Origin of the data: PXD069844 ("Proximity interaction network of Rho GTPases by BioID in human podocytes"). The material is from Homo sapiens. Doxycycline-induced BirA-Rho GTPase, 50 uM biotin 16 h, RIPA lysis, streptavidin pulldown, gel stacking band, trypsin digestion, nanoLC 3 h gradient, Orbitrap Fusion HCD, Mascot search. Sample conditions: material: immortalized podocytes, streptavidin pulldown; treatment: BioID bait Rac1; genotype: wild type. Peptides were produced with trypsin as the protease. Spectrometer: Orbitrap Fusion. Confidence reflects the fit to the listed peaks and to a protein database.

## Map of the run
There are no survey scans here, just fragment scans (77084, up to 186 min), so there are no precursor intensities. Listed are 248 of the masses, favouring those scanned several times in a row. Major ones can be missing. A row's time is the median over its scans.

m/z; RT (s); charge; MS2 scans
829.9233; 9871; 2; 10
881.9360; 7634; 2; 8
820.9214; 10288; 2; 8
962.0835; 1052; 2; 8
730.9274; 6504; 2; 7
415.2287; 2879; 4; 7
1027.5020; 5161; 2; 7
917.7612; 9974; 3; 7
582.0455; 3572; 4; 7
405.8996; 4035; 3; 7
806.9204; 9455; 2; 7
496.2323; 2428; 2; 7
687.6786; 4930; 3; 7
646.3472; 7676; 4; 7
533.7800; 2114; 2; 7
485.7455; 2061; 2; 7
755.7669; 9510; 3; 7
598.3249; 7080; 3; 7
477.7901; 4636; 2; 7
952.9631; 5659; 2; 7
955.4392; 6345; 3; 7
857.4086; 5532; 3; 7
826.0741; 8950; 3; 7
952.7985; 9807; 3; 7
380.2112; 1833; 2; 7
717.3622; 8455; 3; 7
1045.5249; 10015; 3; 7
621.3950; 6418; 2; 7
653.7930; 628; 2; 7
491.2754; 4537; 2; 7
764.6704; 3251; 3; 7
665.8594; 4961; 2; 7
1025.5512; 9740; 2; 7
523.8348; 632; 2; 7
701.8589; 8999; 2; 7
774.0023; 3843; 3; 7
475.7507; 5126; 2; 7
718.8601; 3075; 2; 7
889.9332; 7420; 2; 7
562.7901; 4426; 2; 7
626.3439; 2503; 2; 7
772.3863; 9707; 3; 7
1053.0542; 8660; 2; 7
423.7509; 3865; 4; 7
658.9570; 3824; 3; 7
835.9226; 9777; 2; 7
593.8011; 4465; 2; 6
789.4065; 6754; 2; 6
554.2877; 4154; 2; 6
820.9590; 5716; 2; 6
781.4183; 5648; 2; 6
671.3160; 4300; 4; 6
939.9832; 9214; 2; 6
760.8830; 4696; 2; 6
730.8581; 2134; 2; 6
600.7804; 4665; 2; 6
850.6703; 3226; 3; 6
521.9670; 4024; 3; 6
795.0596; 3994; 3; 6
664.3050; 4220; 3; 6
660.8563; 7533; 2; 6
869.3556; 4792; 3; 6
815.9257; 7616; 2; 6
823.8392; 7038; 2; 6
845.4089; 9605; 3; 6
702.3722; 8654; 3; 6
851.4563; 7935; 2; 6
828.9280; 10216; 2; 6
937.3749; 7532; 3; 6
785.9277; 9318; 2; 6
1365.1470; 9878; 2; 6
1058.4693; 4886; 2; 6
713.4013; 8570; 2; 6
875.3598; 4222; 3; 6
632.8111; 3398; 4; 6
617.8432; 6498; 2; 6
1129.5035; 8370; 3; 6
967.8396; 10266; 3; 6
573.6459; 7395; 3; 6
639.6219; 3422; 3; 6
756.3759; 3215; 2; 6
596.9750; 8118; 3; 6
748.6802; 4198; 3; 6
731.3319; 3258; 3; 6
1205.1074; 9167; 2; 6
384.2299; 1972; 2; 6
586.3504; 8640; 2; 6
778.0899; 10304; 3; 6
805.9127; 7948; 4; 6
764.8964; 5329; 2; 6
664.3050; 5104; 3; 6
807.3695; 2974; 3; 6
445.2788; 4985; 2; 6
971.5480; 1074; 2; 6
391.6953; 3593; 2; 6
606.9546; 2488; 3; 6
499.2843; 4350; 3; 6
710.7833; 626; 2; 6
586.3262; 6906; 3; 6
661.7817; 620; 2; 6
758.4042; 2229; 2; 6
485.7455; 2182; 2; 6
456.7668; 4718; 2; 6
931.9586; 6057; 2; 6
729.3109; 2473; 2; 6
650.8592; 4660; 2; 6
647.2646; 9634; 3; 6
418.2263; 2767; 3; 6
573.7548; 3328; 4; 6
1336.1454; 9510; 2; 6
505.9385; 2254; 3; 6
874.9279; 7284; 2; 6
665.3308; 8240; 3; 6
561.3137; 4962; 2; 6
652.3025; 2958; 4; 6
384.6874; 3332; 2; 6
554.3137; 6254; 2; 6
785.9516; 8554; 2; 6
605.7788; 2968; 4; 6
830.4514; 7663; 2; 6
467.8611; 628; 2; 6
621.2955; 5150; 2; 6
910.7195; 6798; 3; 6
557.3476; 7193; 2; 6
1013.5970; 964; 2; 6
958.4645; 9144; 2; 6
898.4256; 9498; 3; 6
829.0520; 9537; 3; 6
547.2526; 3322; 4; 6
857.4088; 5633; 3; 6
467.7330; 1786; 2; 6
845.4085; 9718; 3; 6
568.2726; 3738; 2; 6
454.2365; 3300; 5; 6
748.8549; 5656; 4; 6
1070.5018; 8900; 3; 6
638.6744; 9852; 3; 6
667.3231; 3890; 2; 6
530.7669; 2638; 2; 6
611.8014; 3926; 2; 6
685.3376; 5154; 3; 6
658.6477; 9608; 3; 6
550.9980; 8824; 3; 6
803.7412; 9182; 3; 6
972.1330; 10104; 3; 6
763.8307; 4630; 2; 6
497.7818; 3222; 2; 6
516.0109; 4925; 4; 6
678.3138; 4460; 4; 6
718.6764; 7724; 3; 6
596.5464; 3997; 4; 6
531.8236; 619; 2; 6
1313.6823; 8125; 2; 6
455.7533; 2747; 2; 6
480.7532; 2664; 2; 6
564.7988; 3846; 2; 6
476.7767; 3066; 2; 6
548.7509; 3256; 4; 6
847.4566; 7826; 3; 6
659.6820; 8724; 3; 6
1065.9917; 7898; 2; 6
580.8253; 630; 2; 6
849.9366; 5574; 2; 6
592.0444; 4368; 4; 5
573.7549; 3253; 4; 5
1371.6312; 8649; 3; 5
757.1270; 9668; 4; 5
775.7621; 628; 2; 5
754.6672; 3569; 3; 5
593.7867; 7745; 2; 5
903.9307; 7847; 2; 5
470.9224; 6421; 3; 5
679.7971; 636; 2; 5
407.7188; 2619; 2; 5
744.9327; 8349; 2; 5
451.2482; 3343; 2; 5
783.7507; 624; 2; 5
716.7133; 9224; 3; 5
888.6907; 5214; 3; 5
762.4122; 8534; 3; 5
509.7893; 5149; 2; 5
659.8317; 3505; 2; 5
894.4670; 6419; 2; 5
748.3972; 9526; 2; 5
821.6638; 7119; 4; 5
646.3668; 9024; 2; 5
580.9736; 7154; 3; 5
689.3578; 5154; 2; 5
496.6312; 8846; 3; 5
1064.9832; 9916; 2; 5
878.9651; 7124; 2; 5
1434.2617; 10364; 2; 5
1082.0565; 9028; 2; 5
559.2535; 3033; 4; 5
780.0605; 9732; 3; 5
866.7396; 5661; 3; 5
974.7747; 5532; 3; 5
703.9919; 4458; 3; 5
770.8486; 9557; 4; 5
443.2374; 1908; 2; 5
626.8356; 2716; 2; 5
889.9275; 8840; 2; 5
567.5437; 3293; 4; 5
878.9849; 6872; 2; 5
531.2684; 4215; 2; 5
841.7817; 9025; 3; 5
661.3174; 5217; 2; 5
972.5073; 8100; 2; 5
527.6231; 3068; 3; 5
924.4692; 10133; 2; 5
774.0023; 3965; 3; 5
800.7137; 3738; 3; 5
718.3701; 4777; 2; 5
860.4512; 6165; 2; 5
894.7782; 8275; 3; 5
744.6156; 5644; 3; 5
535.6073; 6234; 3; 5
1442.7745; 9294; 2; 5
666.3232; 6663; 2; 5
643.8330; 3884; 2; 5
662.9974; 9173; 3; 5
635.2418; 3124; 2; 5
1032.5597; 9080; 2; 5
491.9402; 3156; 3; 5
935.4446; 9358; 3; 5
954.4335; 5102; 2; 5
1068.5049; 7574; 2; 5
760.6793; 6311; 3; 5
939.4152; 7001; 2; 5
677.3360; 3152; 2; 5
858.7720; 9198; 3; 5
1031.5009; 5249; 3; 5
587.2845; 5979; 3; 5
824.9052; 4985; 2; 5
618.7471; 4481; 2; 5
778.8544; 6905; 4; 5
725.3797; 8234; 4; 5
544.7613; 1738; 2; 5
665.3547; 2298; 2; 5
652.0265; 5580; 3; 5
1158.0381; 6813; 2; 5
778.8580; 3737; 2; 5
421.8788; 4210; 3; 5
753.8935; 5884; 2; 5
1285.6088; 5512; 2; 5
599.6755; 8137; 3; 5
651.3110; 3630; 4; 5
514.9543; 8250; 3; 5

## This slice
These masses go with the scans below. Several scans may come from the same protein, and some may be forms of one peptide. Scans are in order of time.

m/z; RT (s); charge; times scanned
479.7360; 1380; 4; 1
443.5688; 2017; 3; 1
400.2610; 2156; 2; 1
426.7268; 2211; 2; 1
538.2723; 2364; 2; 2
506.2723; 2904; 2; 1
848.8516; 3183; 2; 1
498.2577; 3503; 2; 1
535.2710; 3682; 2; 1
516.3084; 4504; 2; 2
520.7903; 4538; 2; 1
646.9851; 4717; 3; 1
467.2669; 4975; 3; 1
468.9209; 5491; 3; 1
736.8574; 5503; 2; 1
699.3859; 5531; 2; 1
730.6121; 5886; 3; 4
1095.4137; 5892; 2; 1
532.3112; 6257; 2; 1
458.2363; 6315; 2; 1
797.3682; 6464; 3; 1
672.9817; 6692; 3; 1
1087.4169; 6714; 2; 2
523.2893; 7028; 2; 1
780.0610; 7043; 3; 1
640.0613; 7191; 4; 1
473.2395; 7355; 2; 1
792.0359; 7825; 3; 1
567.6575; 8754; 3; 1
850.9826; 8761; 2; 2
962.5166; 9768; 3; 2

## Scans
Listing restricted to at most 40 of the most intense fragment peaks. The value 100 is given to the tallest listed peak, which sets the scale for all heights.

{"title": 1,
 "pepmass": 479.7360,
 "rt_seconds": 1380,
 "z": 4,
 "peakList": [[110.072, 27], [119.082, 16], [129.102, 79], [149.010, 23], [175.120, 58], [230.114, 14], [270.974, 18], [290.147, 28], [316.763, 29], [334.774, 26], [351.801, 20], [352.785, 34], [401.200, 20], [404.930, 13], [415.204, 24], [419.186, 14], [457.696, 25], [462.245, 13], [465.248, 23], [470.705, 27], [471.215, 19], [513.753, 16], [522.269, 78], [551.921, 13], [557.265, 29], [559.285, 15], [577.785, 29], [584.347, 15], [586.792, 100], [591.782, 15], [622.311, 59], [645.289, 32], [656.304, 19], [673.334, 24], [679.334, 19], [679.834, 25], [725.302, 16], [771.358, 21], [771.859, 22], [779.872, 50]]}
Assignments:
175.120 y1 +R
290.147 y2 +D
645.289 y5 +PEE
401.200 y6^2 +R
465.248 y7^2 +K
522.269 y8^2 +N
586.792 y9^2 +E
622.311 y10^2 +A
415.204 y10^3
679.334 y11^2 +N
779.872 y13^2 +SN
559.285 b5
673.334 b6 +N
513.753 y8-NH3^2
577.785 y9-H2O^2
771.358 y13-NH3^2
656.304 b6-NH3
230.114 internal TQ
679.834 y11^2 isotope
771.859 y13-NH3^2 isotope
Candidate: KTQSNNAENKRPEEDR (confident, 99%)

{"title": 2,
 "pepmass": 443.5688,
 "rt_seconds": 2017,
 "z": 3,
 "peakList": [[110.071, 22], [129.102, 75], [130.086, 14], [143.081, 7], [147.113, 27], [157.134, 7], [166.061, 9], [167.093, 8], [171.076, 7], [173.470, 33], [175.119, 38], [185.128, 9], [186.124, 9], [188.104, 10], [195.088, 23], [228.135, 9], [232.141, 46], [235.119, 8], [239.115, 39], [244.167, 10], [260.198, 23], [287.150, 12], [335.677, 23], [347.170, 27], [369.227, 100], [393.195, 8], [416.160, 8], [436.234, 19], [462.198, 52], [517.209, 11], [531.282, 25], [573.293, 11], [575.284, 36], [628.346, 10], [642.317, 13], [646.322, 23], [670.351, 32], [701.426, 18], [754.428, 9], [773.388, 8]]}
Assignments:
175.119 y1 +R
232.141 y2 +G
347.170 y3 +D
462.198 y4 +D
575.284 y5 +L
646.322 y6 +A
129.102 b2^2 +KK
754.428 b9
Candidate: KKGPGAGSALDDGR (confident, 99%)

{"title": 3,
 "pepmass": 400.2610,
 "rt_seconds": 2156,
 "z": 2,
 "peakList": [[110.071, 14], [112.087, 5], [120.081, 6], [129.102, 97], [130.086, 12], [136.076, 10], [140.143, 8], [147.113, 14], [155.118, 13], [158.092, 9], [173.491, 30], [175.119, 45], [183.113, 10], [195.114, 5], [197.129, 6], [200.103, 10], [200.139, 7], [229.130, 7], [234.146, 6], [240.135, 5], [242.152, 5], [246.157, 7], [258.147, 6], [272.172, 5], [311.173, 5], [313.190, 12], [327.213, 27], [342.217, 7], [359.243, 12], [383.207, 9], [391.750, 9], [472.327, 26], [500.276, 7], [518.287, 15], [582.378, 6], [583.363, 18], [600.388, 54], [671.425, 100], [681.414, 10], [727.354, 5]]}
Assignments:
175.119 y1 +R
246.157 y2 +A
359.243 y3 +L
472.327 y4 +L
600.388 y5 +Q
671.425 y6 +A
200.139 b2 +KA
158.092 y1-NH3
229.130 y2-NH3
342.217 y3-NH3
583.363 y5-NH3
183.113 b2-NH3
311.173 b3-NH3
391.750 p-NH3^2
200.103 internal AQ
242.152 internal QL
313.190 internal AQL
112.087 immonium R-NH3
Candidate: KAQLLAR (confident, 98%)

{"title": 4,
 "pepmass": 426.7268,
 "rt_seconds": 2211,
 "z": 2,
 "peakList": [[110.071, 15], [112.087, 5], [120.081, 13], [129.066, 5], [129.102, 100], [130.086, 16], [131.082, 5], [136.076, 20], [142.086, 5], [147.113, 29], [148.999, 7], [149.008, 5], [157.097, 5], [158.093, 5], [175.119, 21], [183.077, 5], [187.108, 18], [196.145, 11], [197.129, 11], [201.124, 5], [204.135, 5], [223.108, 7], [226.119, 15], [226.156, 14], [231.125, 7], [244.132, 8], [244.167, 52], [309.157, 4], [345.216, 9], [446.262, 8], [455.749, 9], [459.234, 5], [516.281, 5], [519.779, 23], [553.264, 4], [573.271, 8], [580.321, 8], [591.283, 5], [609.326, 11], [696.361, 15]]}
Assignments:
147.113 y1 +K
244.167 y2 +P
345.216 y3 +T
446.262 y4 +T
609.326 y5 +Y
696.361 y6 +S
157.097 b1 +[+27.9949]-K
244.132 b2 +S
130.086 y1-NH3
226.156 y2-H2O
226.119 b2-H2O
591.283 b5-H2O
129.102 a1
136.076 immonium Y
Candidate: [+27.9949]-KSYTTPK (probable, 90%)

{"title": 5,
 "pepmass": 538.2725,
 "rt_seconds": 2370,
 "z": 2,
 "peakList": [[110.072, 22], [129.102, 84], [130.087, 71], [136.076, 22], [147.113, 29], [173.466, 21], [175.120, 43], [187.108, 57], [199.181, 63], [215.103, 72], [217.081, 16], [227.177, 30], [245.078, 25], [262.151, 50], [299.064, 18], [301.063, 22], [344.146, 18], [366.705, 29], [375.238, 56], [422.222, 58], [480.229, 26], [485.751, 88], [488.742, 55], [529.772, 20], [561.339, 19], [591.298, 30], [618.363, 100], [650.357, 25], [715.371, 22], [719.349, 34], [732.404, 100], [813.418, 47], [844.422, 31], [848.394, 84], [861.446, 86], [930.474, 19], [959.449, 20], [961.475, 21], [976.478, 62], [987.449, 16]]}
Assignments:
175.120 y1 +R
262.151 y2 +S
375.238 y3 +I
561.339 y4 +K[+58.0055]
618.363 y5 +G
732.404 y6 +N
366.705 y6^2
861.446 y7 +E
976.478 y8 +D
488.742 y8^2
215.103 b2 +VD
344.146 b3 +E
715.371 y6-NH3
844.422 y7-NH3
422.222 y7-H2O^2
959.449 y8-NH3
480.229 y8-NH3^2
187.108 a2
217.081 internal DE-CO
245.078 internal DE
Candidate: VDENGK[+58.0055]ISR (likely, 75%)

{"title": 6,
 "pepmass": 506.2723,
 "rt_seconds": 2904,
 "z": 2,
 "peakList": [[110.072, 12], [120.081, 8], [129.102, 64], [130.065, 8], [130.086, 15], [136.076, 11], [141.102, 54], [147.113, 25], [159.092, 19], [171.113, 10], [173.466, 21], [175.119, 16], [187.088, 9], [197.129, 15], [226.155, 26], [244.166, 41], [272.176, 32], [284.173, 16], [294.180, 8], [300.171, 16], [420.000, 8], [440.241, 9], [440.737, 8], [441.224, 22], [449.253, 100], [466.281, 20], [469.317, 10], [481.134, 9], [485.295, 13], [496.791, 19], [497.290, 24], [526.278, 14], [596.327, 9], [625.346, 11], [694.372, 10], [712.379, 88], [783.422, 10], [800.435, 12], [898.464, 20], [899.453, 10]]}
Assignments:
147.113 y1 +K
284.173 y2 +H
526.278 y4 +NQ
625.346 y5 +V
712.379 y6 +S
898.464 y7 +W
300.171 b2 +IW
129.102 y1-H2O
130.086 y1-NH3
694.372 y6-H2O
440.737 y7-H2O^2
441.224 y7-NH3^2
272.176 a2
110.072 immonium H
159.092 immonium W
Candidate: IWSVNQHK (confident, 99%)

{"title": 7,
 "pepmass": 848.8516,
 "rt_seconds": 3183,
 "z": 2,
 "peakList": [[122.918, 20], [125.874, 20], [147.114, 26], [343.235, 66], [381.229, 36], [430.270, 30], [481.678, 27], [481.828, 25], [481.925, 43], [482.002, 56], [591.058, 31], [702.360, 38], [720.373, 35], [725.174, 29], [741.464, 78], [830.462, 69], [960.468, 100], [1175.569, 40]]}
Assignments:
147.114 y1 +K
343.235 y3 +PV
430.270 y4 +S
960.468 y9
1175.569 y11 +SQ
Candidate: SC[+58.0055]GTDSQSENEASPVK (probable, 90%)

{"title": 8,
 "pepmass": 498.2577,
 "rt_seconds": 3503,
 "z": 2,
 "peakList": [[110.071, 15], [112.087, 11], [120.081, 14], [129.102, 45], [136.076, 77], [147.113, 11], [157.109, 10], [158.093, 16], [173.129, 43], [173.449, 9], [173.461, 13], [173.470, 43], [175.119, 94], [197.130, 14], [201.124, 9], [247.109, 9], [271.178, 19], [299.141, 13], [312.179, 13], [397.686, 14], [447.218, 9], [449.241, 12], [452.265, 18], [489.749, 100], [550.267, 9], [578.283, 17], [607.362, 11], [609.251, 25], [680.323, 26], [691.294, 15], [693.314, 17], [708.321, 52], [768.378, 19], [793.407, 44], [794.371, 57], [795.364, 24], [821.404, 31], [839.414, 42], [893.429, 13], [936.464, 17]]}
Assignments:
175.119 y1 +R
607.362 y5
768.378 y6 +C[+58.0055]
839.414 y7 +A
609.251 b5
708.321 b6 +V
821.404 b7 +L
157.109 y1-H2O
158.093 y1-NH3
271.178 y2-NH3
691.294 b6-NH3
680.323 a6
793.407 a7
489.749 p-NH3^2
112.087 immonium R-NH3
136.076 immonium Y
Candidate: RAC[+58.0055]YGVLR (confident, 99%)

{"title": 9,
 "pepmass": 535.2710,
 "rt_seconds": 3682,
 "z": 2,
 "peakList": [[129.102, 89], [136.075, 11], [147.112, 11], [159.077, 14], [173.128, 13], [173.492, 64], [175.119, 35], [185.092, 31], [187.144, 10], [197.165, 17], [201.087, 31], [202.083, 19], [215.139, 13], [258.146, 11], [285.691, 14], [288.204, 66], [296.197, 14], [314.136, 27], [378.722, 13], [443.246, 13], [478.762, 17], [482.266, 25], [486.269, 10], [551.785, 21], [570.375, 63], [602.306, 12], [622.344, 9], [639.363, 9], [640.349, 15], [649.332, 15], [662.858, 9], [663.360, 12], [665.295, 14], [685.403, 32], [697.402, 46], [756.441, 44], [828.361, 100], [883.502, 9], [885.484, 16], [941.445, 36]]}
Assignments:
175.119 y1 +R
288.204 y2 +L
665.295 y5 +C[+58.0055]TD
828.361 y6 +Y
941.445 y7 +I
486.269 y4-H2O
136.075 immonium Y
Candidate: KIYC[+58.0055]TDLR (confident, 99%)

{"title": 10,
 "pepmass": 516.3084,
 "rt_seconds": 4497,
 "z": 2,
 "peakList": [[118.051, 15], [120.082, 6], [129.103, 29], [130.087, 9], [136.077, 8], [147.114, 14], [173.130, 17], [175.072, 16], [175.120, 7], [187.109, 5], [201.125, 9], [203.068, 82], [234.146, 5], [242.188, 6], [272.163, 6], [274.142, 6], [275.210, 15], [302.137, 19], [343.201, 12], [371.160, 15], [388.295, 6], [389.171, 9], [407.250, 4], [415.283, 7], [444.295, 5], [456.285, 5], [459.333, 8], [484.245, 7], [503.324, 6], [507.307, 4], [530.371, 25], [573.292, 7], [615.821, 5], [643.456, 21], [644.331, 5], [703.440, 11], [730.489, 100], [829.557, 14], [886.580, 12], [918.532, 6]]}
Assignments:
147.114 y1 +K
234.146 y2 +S
503.324 y5 +GLV
703.440 y7 +SL
918.532 y9 +SQ
201.125 b2 +LS
129.103 y1-H2O
130.087 y1-NH3
407.250 y8-H2O^2
173.130 a2
507.307 p-H2O^2
Candidate: LSQSLGLVSK (confident, 99%)

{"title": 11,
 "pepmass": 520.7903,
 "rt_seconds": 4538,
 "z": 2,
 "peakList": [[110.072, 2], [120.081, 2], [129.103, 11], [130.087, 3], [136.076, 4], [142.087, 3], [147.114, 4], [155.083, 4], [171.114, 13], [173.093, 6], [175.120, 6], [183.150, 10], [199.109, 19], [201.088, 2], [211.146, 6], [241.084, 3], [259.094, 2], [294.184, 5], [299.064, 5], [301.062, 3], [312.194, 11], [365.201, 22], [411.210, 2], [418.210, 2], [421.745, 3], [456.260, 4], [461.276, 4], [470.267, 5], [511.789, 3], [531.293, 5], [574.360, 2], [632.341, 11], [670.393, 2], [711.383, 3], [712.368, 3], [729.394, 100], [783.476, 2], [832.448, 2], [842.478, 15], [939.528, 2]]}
Assignments:
175.120 y1 +R
418.210 y3 +NE
531.293 y4 +L
632.341 y5 +T
729.394 y6 +P
365.201 y6^2
842.478 y7 +L
421.745 y7^2
939.528 y8 +P
470.267 y8^2
199.109 b2 +TP
312.194 b3 +L
711.383 y6-H2O
712.368 y6-NH3
294.184 b3-H2O
171.114 a2
511.789 p-H2O^2
183.150 internal PL-CO
211.146 internal PL
Candidate: TPLPTLNER (confident, 99%)

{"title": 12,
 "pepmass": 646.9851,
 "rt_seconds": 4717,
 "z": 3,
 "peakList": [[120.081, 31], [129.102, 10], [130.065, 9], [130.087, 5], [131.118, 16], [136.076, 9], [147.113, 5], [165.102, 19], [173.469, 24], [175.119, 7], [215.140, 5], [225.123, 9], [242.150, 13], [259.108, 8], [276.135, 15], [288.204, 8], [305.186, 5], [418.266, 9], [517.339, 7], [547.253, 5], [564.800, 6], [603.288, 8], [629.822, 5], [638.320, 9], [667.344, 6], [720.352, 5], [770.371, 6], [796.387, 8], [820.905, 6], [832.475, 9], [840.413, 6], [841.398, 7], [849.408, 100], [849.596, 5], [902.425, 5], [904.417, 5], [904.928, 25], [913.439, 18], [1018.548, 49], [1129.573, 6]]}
Assignments:
175.119 y1 +R
288.204 y2 +L
667.344 y5 +YSE
796.387 y6 +E
770.371 y12^2
820.905 y13^2 +T
849.408 y14^2 +G
913.439 y15^2 +Q
242.150 b2 +LQ
904.928 y15-NH3^2
225.123 b2-NH3
215.140 internal TI
136.076 immonium Y
Candidate: LQGTTIREEDEYSELR (confident, 99%)

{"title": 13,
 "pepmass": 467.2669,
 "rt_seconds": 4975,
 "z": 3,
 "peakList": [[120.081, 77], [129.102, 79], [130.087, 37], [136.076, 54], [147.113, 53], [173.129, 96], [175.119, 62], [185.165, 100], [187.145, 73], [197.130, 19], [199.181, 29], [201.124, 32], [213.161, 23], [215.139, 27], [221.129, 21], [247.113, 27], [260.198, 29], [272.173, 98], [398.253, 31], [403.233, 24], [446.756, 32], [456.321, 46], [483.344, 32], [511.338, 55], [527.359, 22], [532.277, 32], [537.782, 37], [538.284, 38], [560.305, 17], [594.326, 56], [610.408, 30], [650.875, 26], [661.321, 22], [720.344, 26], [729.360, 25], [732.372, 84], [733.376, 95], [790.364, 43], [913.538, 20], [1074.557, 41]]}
Assignments:
147.113 y1 +K
260.198 y2 +L
456.321 y4 +PV
527.359 y5 +A
913.538 y8 +EEK
1074.557 y9 +C[+58.0055]
537.782 y9^2
594.326 y10^2 +I
650.875 y11^2 +L
213.161 b2 +VL
129.102 y1-H2O
130.087 y1-NH3
185.165 a2
538.284 y9^2 isotope
Candidate: VLIC[+58.0055]EEKAPVLK (confident, 99%)

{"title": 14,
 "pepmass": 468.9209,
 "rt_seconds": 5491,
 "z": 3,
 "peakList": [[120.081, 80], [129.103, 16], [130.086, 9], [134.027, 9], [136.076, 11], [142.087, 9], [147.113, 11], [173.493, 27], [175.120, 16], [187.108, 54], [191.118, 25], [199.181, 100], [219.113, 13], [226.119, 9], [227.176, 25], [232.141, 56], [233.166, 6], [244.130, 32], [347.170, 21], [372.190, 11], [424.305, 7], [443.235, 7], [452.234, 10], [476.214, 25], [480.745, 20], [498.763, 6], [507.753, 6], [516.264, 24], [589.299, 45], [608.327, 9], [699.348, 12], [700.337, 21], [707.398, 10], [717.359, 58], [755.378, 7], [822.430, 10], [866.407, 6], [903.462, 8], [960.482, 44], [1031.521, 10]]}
Assignments:
175.120 y1 +R
232.141 y2 +G
347.170 y3 +D
476.214 y4 +E
589.299 y5 +L
717.359 y6 +Q
903.462 y7 +K[+58.0055]
452.234 y7^2
960.482 y8 +G
480.745 y8^2
1031.521 y9 +A
516.264 y9^2
227.176 b2 +LI
699.348 y6-H2O
700.337 y6-NH3
507.753 y9-NH3^2
199.181 a2
191.118 internal FA-CO
219.113 internal FA
244.130 internal GK[+58.0055]
372.190 internal GK[+58.0055]Q
120.081 immonium F
Candidate: LIFAGK[+58.0055]QLEDGR (likely, 75%)

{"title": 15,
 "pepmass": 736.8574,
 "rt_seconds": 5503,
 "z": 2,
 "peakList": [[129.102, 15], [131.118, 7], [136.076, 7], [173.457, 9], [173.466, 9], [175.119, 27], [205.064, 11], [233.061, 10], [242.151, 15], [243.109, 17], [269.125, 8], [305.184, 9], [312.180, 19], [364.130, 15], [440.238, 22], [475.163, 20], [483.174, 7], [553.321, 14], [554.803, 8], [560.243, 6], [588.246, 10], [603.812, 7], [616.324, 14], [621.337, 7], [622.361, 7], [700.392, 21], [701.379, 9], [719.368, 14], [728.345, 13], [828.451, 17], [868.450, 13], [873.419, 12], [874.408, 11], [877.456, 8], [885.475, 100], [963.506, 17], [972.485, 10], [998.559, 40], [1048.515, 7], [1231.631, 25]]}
Assignments:
175.119 y1 +R
312.180 y2 +H
440.238 y3 +Q
553.321 y4 +L
700.392 y5 +F
828.451 y6 +Q
885.475 y7 +G
998.559 y8 +L
233.061 b2 +AC[+58.0055]
475.163 b4 +NQ
588.246 b5 +L
868.450 y7-NH3
205.064 a2
728.345 p-NH3^2
242.151 internal QL
243.109 internal NQ
Candidate: AC[+58.0055]NQLGQFLQHR (confident, 99%)

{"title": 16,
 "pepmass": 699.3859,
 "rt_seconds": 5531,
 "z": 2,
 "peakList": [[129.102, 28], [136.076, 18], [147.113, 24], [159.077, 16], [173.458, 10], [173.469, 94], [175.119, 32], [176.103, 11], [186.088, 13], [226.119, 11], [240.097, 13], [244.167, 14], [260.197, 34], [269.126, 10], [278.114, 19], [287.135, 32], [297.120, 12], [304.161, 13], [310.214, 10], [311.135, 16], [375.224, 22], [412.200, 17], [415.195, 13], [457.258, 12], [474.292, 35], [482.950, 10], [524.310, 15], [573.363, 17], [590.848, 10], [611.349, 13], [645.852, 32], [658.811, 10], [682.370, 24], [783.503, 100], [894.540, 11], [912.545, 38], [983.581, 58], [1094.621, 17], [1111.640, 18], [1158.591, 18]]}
Assignments:
147.113 y1 +K
260.197 y2 +L
375.224 y3 +D
474.292 y4 +V
573.363 y5 +V
783.503 y7 +PL
912.545 y8 +E
983.581 y9 +A
1111.640 y10 +Q
159.077 b2 +TG
287.135 b3 +Q
415.195 b4 +Q
129.102 y1-H2O
894.540 y8-H2O
1094.621 y10-NH3
611.349 y11-H2O^2
269.126 b3-H2O
186.088 internal GQ
310.214 internal PLV
524.310 internal PLVVD
Candidate: TGQQAEPLVVDLK (confident, 99%)

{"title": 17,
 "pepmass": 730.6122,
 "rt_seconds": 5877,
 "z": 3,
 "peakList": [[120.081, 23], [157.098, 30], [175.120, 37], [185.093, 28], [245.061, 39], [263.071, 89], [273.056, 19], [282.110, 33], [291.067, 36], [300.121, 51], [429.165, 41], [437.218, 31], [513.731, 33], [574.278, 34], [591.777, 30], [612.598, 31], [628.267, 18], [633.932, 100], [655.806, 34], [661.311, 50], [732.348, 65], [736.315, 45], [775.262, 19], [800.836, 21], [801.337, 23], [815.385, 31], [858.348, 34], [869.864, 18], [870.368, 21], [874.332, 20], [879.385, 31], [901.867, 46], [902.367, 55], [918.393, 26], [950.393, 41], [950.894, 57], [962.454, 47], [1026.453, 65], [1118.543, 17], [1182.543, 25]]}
Assignments:
175.120 y1 +R
437.218 y3 +FD
574.278 y4 +H
661.311 y5 +S
732.348 y6 +A
879.385 y7 +M[+15.9949]
1026.453 y8 +F
513.731 y8^2
1182.543 y10 +GV
591.777 y10^2
655.806 y12^2 +GA
736.315 y13^2 +C[+58.0055]
800.836 y14^2 +E
858.348 y15^2 +D
901.867 y16^2 +S
950.393 y17^2 +P
633.932 y17^3
291.067 b2 +EC[+58.0055]
815.385 y7-CH4SO
962.454 y8-CH4SO
1118.543 y10-CH4SO
869.864 y16-CH4SO^2
918.393 y17-CH4SO^2
273.056 b2-H2O
263.071 a2
157.098 internal GV
185.093 internal PS
282.110 internal PSD-H2O
300.121 internal PSD
429.165 internal PSDE
120.081 immonium F
801.337 y14^2 isotope
870.368 y16-CH4SO^2 isotope
902.367 y16^2 isotope
950.894 y17^2 isotope
Candidate: EC[+58.0055]PSDEC[+58.0055]GAGVFM[+15.9949]ASHFDR (confident, 99%)

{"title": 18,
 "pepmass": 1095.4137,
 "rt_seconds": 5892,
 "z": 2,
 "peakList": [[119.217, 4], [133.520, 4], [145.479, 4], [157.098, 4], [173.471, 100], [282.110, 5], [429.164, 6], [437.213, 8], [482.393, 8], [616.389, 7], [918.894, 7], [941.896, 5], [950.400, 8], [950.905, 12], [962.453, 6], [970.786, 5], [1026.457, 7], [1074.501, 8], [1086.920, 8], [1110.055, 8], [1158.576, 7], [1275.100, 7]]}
The same neutral mass as scan 17, in a different charge state and at about the same time. The peaks in common include that scan's y3, y8 and y17^2.
Assignments:
437.213 y3 +FDR
1026.457 y8
950.400 y17^2
962.453 y8-CH4SO
1086.920 p-NH3^2
950.905 y17^2 isotope
Candidate: EC[+58.0055]PSDEC[+58.0055]GAGVFM[+15.9949]ASHFDR (possible, 60%)

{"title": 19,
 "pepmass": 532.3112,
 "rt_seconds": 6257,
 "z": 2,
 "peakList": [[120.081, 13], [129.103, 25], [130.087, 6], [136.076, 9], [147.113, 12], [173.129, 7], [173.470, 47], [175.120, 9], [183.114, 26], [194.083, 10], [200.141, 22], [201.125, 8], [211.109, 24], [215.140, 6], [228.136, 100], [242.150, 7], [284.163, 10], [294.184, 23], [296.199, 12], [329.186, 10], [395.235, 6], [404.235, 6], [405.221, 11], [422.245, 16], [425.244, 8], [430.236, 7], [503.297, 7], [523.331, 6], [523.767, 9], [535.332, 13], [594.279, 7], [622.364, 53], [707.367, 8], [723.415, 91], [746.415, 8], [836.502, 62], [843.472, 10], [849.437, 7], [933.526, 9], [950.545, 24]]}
Assignments:
147.113 y1 +K
294.184 y2 +F
422.245 y3 +Q
535.332 y4 +L
622.364 y5 +S
723.415 y6 +T
836.502 y7 +I
950.545 y8 +N
228.136 b2 +LN
129.103 y1-H2O
130.087 y1-NH3
404.235 y3-H2O
405.221 y3-NH3
933.526 y8-NH3
211.109 b2-NH3
425.244 b4-NH3
200.141 a2
173.129 internal SL-CO
183.114 internal SL-H2O
201.125 internal SL
215.140 internal IT
329.186 internal NIT
430.236 internal TSLQ
120.081 immonium F
Candidate: LNITSLQFK (confident, 99%)

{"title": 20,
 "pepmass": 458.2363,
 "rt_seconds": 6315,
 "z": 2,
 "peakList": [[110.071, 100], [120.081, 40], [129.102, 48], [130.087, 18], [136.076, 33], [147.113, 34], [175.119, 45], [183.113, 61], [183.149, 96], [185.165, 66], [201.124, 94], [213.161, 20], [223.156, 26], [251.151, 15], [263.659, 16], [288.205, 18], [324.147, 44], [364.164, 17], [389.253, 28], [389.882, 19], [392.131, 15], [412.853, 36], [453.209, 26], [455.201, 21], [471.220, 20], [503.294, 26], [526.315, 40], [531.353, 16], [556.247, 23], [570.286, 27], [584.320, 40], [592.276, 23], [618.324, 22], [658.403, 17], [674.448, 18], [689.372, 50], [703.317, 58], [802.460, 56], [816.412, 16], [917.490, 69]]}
Assignments:
147.113 y1 +K
455.201 y3 +C[+58.0055]F
556.247 y4 +T
703.317 y5 +F
816.412 y6 +L
213.161 b2 +VL
129.102 y1-H2O
130.087 y1-NH3
185.165 a2
120.081 immonium F
Candidate: VLFTC[+58.0055]FK (confident, 99%)
Probable co-eluting peptide: HWFVLADQSLR/3 at m/z 457.91, with y1 175.119, y2 288.205, b2 324.147, b3 471.220, y4 503.294, b4 570.286, y5 618.324

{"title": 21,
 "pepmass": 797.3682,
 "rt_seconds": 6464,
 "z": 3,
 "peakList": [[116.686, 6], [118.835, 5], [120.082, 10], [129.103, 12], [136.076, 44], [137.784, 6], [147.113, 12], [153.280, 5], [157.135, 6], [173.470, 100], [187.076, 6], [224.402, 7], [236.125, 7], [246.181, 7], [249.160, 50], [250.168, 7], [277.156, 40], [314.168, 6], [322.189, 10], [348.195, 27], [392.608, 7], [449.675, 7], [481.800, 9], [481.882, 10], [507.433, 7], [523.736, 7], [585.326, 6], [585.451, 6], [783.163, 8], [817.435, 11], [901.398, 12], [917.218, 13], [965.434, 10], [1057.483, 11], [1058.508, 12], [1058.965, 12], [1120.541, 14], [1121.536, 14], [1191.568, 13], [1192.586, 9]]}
Assignments:
147.113 y1 +K
246.181 y2 +V
817.435 y7
1120.541 y10 +SSE
1191.568 y11 +A
965.434 y17^2
1057.483 y19^2 +AL
277.156 b2 +YL
348.195 b3 +A
129.103 y1-H2O
249.160 a2
120.082 immonium F
136.076 immonium Y
1121.536 y10 isotope
Candidate: YLALESM[+15.9949]C[+58.0055]TLASSEFSHEAVK (probable, 90%)

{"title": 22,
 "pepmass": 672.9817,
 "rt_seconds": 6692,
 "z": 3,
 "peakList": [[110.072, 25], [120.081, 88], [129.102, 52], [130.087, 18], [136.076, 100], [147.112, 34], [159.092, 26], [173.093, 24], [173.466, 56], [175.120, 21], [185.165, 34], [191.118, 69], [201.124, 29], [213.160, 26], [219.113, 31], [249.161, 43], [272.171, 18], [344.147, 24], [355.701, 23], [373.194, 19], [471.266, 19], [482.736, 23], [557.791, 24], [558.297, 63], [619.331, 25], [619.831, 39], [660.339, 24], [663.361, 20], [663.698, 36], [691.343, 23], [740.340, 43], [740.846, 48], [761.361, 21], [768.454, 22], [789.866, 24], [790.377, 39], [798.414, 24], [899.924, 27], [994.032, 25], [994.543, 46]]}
Assignments:
147.112 y1 +K
740.340 y13^2
789.866 y14^2 +V
899.924 y16^2 +GY
219.113 b2 +AF
129.102 y1-H2O
130.087 y1-NH3
191.118 a2
110.072 immonium H
120.081 immonium F
136.076 immonium Y
740.846 y13^2 isotope
Candidate: AFGYVC[+58.0055]GGEGQHQFFAIK (possible, 60%)

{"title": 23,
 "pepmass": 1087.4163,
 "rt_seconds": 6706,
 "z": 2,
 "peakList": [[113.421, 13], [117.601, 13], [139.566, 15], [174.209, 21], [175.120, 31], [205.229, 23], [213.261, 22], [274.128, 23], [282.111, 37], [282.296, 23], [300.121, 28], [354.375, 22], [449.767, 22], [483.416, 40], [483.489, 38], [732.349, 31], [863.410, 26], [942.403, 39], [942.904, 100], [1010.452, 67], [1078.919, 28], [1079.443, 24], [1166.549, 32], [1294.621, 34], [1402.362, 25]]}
Relative to scan 17, the neutral mass is about 16.00 Da lighter. Recurring here: that scan's y1 and y6. Moved by the same mass, divided by the ion's charge: that scan's y8 to 1010.452, y10 to 1166.549, y17^2 to 942.403.
Assignments:
175.120 y1 +R
732.349 y6
1010.452 y8 +FM
1166.549 y10 +GV
1294.621 y12 +GA
942.403 y17^2
1078.919 p-NH3^2
282.111 internal PSD-H2O
300.121 internal PSD
Candidate: EC[+58.0055]PSDEC[+58.0055]GAGVFMASHFDR (probable, 90%)

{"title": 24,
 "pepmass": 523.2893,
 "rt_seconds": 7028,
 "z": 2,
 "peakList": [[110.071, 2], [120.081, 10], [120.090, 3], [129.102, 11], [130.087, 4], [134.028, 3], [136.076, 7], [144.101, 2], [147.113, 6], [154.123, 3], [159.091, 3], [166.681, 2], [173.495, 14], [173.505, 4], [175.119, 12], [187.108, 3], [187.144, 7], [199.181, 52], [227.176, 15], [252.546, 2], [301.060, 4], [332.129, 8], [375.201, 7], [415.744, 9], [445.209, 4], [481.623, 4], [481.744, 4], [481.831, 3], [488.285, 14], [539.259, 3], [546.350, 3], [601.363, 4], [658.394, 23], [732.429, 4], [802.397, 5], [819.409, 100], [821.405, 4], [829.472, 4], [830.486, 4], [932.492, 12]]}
Assignments:
175.119 y1 +R
375.201 y3 +AE
488.285 y4 +L
601.363 y5 +L
658.394 y6 +G
819.409 y7 +C[+58.0055]
932.492 y8 +L
227.176 b2 +LL
445.209 b4 +C[+58.0055]G
199.181 a2
332.129 internal LC[+58.0055]G
Candidate: LLC[+58.0055]GLLAER (confident, 99%)

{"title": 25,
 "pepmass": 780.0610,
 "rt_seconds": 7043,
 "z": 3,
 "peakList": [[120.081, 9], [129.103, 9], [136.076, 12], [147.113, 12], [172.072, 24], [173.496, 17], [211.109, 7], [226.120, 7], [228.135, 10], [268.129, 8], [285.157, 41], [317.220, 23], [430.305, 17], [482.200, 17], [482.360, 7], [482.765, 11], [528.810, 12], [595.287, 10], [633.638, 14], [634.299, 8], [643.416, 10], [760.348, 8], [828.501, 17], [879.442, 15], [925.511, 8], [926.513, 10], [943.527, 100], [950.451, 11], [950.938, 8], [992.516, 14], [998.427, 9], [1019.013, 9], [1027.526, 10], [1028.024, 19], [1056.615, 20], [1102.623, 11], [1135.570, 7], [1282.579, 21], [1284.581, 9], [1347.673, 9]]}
Assignments:
147.113 y1 +K
317.220 y3 +GL
430.305 y4 +I
643.416 y6 +NV
828.501 y8 +GQ
943.527 y9 +N[+0.9840]
1056.615 y10 +I
528.810 y10^2
1027.526 y18^2
172.072 b2 +NG
285.157 b3 +L
879.442 b8
992.516 b9 +I
1282.579 b11 +C[+58.0055]E
129.103 y1-H2O
926.513 y9-NH3
1019.013 y18-NH3^2
268.129 b3-NH3
228.135 internal NI
482.200 internal TEHN
1028.024 y18^2 isotope
Candidate: NGLLTEHNIC[+58.0055]EIN[+0.9840]GQNVIGLK (confident, 99%)

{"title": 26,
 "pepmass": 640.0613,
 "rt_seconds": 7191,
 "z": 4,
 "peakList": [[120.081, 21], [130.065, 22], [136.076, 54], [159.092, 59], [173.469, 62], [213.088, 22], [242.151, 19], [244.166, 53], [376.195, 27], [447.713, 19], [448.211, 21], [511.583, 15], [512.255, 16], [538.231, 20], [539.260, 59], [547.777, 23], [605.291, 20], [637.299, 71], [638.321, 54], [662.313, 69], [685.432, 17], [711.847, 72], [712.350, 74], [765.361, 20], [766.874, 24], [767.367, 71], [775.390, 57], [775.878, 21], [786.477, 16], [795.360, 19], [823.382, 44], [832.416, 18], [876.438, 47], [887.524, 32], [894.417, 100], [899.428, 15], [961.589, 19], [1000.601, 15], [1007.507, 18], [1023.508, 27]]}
Assignments:
376.195 y4
539.260 y5 +Y
775.390 y7 +HV
876.438 y8 +T
1023.508 y9 +F
512.255 y9^2
547.777 y10^2 +A
605.291 y11^2 +D
662.313 y12^2 +N
711.847 y13^2 +V
775.878 y14^2 +Q
832.416 y15^2 +L
538.231 b5
637.299 b6 +V
823.382 b7 +W
894.417 b8 +A
447.713 b8^2
1007.507 b9 +L
766.874 y14-H2O^2
767.367 y14-NH3^2
242.151 internal LQ
120.081 immonium F
136.076 immonium Y
159.092 immonium W
448.211 b8^2 isotope
712.350 y13^2 isotope
Candidate: VHDEGVWALQVNDAFTHVYSGGR (confident, 99%)

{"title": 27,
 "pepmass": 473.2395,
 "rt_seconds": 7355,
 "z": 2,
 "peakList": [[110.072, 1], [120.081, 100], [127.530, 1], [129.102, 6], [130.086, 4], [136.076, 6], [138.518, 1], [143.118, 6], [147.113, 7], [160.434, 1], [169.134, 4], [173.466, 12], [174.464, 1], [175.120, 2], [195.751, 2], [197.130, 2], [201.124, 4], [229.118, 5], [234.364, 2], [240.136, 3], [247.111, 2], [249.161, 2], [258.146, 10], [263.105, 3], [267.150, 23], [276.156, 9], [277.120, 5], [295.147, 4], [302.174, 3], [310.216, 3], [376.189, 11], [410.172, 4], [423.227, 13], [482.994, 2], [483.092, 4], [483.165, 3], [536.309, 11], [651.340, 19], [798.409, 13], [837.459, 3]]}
Assignments:
147.113 y1 +K
276.156 y2 +E
423.227 y3 +F
536.309 y4 +L
651.340 y5 +D
798.409 y6 +F
295.147 b2 +FF
410.172 b3 +D
129.102 y1-H2O
130.086 y1-NH3
258.146 y2-H2O
267.150 a2
201.124 internal DL-CO
229.118 internal DL
263.105 internal FD
277.120 internal FE
376.189 internal FDL
120.081 immonium F
Candidate: FFDLFEK (confident, 98%)

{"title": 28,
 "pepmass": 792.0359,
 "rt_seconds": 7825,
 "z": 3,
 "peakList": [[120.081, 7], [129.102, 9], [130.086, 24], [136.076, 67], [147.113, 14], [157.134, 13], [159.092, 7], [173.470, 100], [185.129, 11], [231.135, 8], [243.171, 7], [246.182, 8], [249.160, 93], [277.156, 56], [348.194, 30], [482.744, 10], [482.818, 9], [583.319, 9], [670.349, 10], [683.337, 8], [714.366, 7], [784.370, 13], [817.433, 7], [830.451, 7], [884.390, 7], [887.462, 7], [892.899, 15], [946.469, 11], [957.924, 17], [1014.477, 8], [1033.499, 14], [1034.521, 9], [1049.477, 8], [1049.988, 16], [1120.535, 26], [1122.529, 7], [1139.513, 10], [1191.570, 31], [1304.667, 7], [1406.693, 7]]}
Relative to scan 21, the neutral mass is about 16.00 Da lighter. The peaks in common include that scan's b2, b3, y1, y2, y7, y10 and y11. Moved by the same mass, divided by the ion's charge: scan 21's y19^2 to 1049.477.
Assignments:
147.113 y1 +K
246.182 y2 +V
583.319 y5 +HEA
670.349 y6 +S
817.433 y7 +F
946.469 y8 +E
1033.499 y9 +S
1120.535 y10 +S
1191.570 y11 +A
1304.667 y12 +L
892.899 y16^2
1049.477 y19^2 +ALE
277.156 b2 +YL
348.194 b3 +A
129.102 y1-H2O
130.086 y1-NH3
884.390 y16-NH3^2
249.160 a2
157.134 internal LA-CO
185.129 internal LA
120.081 immonium F
136.076 immonium Y
Candidate: YLALESMC[+58.0055]TLASSEFSHEAVK (confident, 99%)

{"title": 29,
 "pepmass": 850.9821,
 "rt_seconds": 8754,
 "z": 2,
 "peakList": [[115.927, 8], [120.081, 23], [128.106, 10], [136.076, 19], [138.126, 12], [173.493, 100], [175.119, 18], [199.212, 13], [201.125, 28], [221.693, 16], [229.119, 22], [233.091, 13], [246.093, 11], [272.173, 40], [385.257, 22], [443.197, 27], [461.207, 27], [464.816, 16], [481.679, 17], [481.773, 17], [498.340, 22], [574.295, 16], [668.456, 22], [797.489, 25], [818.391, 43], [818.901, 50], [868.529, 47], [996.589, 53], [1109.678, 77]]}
Assignments:
175.119 y1 +R
272.173 y2 +P
385.257 y3 +L
498.340 y4 +L
668.456 y6 +GI
797.489 y7 +E
868.529 y8 +A
996.589 y9 +Q
1109.678 y10 +L
229.119 b2 +EV
461.207 b4-H2O
574.295 b5-H2O
201.125 a2
136.076 immonium Y
Candidate: EVYSILQAEGILLPR (confident, 99%)

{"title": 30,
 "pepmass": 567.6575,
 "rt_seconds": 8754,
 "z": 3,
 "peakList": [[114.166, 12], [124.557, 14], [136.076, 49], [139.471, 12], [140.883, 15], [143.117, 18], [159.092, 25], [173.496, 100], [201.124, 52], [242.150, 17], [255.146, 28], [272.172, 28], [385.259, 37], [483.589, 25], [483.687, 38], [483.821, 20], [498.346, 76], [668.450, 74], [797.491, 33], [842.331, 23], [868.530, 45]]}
Same neutral mass as scan 29, in a different charge state and at about the same time. Recurring here: that scan's y2, y3, y4, y6, y7 and y8.
Assignments:
272.172 y2 +PR
385.259 y3 +L
498.346 y4 +L
668.450 y6 +GI
797.491 y7 +E
868.530 y8 +A
255.146 y2-NH3
201.124 a2
242.150 internal LQ
136.076 immonium Y
Candidate: EVYSILQAEGILLPR (probable, 90%)

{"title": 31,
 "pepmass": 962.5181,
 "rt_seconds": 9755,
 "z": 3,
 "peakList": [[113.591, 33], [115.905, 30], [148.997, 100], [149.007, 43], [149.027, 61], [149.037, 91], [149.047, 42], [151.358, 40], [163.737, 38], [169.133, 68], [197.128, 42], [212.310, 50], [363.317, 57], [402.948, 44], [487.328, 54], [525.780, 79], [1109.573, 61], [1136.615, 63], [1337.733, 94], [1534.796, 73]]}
Assignments: no assignments
Candidate: not identified

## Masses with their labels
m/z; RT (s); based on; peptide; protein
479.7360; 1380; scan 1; KTQSNNAENKRPEEDR; MARK2
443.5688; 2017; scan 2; KKGPGAGSALDDGR; AP2A1
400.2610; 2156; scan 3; KAQLLAR; TRIM9
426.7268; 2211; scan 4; [+27.9949]-KSYTTPK; RPS27A
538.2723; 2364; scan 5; VDENGK[+58.0055]ISR (uncertain); RPS27A, if the peptide is right
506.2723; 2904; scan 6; IWSVNQHK; WDR48
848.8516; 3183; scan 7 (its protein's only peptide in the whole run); SC[+58.0055]GTDSQSENEASPVK; ZFAND3 (rests on one peptide)
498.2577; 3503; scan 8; RAC[+58.0055]YGVLR; RPS3
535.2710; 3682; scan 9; KIYC[+58.0055]TDLR; WDR48
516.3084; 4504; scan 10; LSQSLGLVSK; YTHDC2
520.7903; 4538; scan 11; TPLPTLNER; MARK2
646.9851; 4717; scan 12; LQGTTIREEDEYSELR; MCC
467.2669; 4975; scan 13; VLIC[+58.0055]EEKAPVLK; WDR48
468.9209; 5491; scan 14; LIFAGK[+58.0055]QLEDGR (uncertain); RPS27A (or a close relative), if the peptide is right
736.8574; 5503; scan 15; AC[+58.0055]NQLGQFLQHR; AP2A1 (or a close relative)
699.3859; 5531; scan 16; TGQQAEPLVVDLK; DAB2
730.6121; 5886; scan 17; EC[+58.0055]PSDEC[+58.0055]GAGVFM[+15.9949]ASHFDR; RPS27A
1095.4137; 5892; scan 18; EC[+58.0055]PSDEC[+58.0055]GAGVFM[+15.9949]ASHFDR (uncertain); RPS27A, if the peptide is right
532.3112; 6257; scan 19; LNITSLQFK; POLR1F
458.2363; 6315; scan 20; VLFTC[+58.0055]FK; TOP2B (or a close relative)
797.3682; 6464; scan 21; YLALESM[+15.9949]C[+58.0055]TLASSEFSHEAVK; AP2A1 (or a close relative)
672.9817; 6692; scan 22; AFGYVC[+58.0055]GGEGQHQFFAIK (uncertain); DAB2, if the peptide is right
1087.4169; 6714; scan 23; EC[+58.0055]PSDEC[+58.0055]GAGVFMASHFDR; RPS27A
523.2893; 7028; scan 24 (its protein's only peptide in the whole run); LLC[+58.0055]GLLAER; MIF (rests on one peptide)
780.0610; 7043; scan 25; NGLLTEHNIC[+58.0055]EIN[+0.9840]GQNVIGLK; SDCBP
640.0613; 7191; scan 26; VHDEGVWALQVNDAFTHVYSGGR; WDR48
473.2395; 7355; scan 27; FFDLFEK; PPIP5K2 (or a close relative)
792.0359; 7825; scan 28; YLALESMC[+58.0055]TLASSEFSHEAVK; AP2A1 (or a close relative)
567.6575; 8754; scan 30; EVYSILQAEGILLPR; PPIP5K2
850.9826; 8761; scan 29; EVYSILQAEGILLPR; PPIP5K2
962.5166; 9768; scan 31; unknown; -

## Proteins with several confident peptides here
- Scans 1 and 11: 2 peptides of Serine/threonine-protein kinase MARK2 (MARK2, Q7KZI7). These scans cover residues 6-14 and 426-441 of its 788 residues.
- Scans 2, 15, 21 and 28: 3 peptides of AP-2 complex subunit alpha-1 (AP2A1, O95782). These scans cover residues 330-341, 347-367 and 619-632 of its 977 residues. 2 of the peptides could also come from a close relative.
- Scans 4, 17 and 23: 2 peptides of Ubiquitin-ribosomal protein eS31 fusion protein (RPS27A, P62979). These scans cover residues 83-89 and 120-138 of its 156 residues. Scans 5, 14 and 18 may belong here too.
- Scans 6, 9, 13 and 26: 4 peptides of WD repeat-containing protein 48 (WDR48, Q8TAF3). These scans cover residues 56-63, 250-272, 275-282 and 288-299 of its 677 residues.
- Scans 27, 29 and 30: 2 peptides of Inositol hexakisphosphate and diphosphoinositol-pentakisphosphate kinase 2 (PPIP5K2, O43314). These scans cover residues 136-150 and 407-413 of its 1243 residues. 1 of the peptides could also come from a close relative.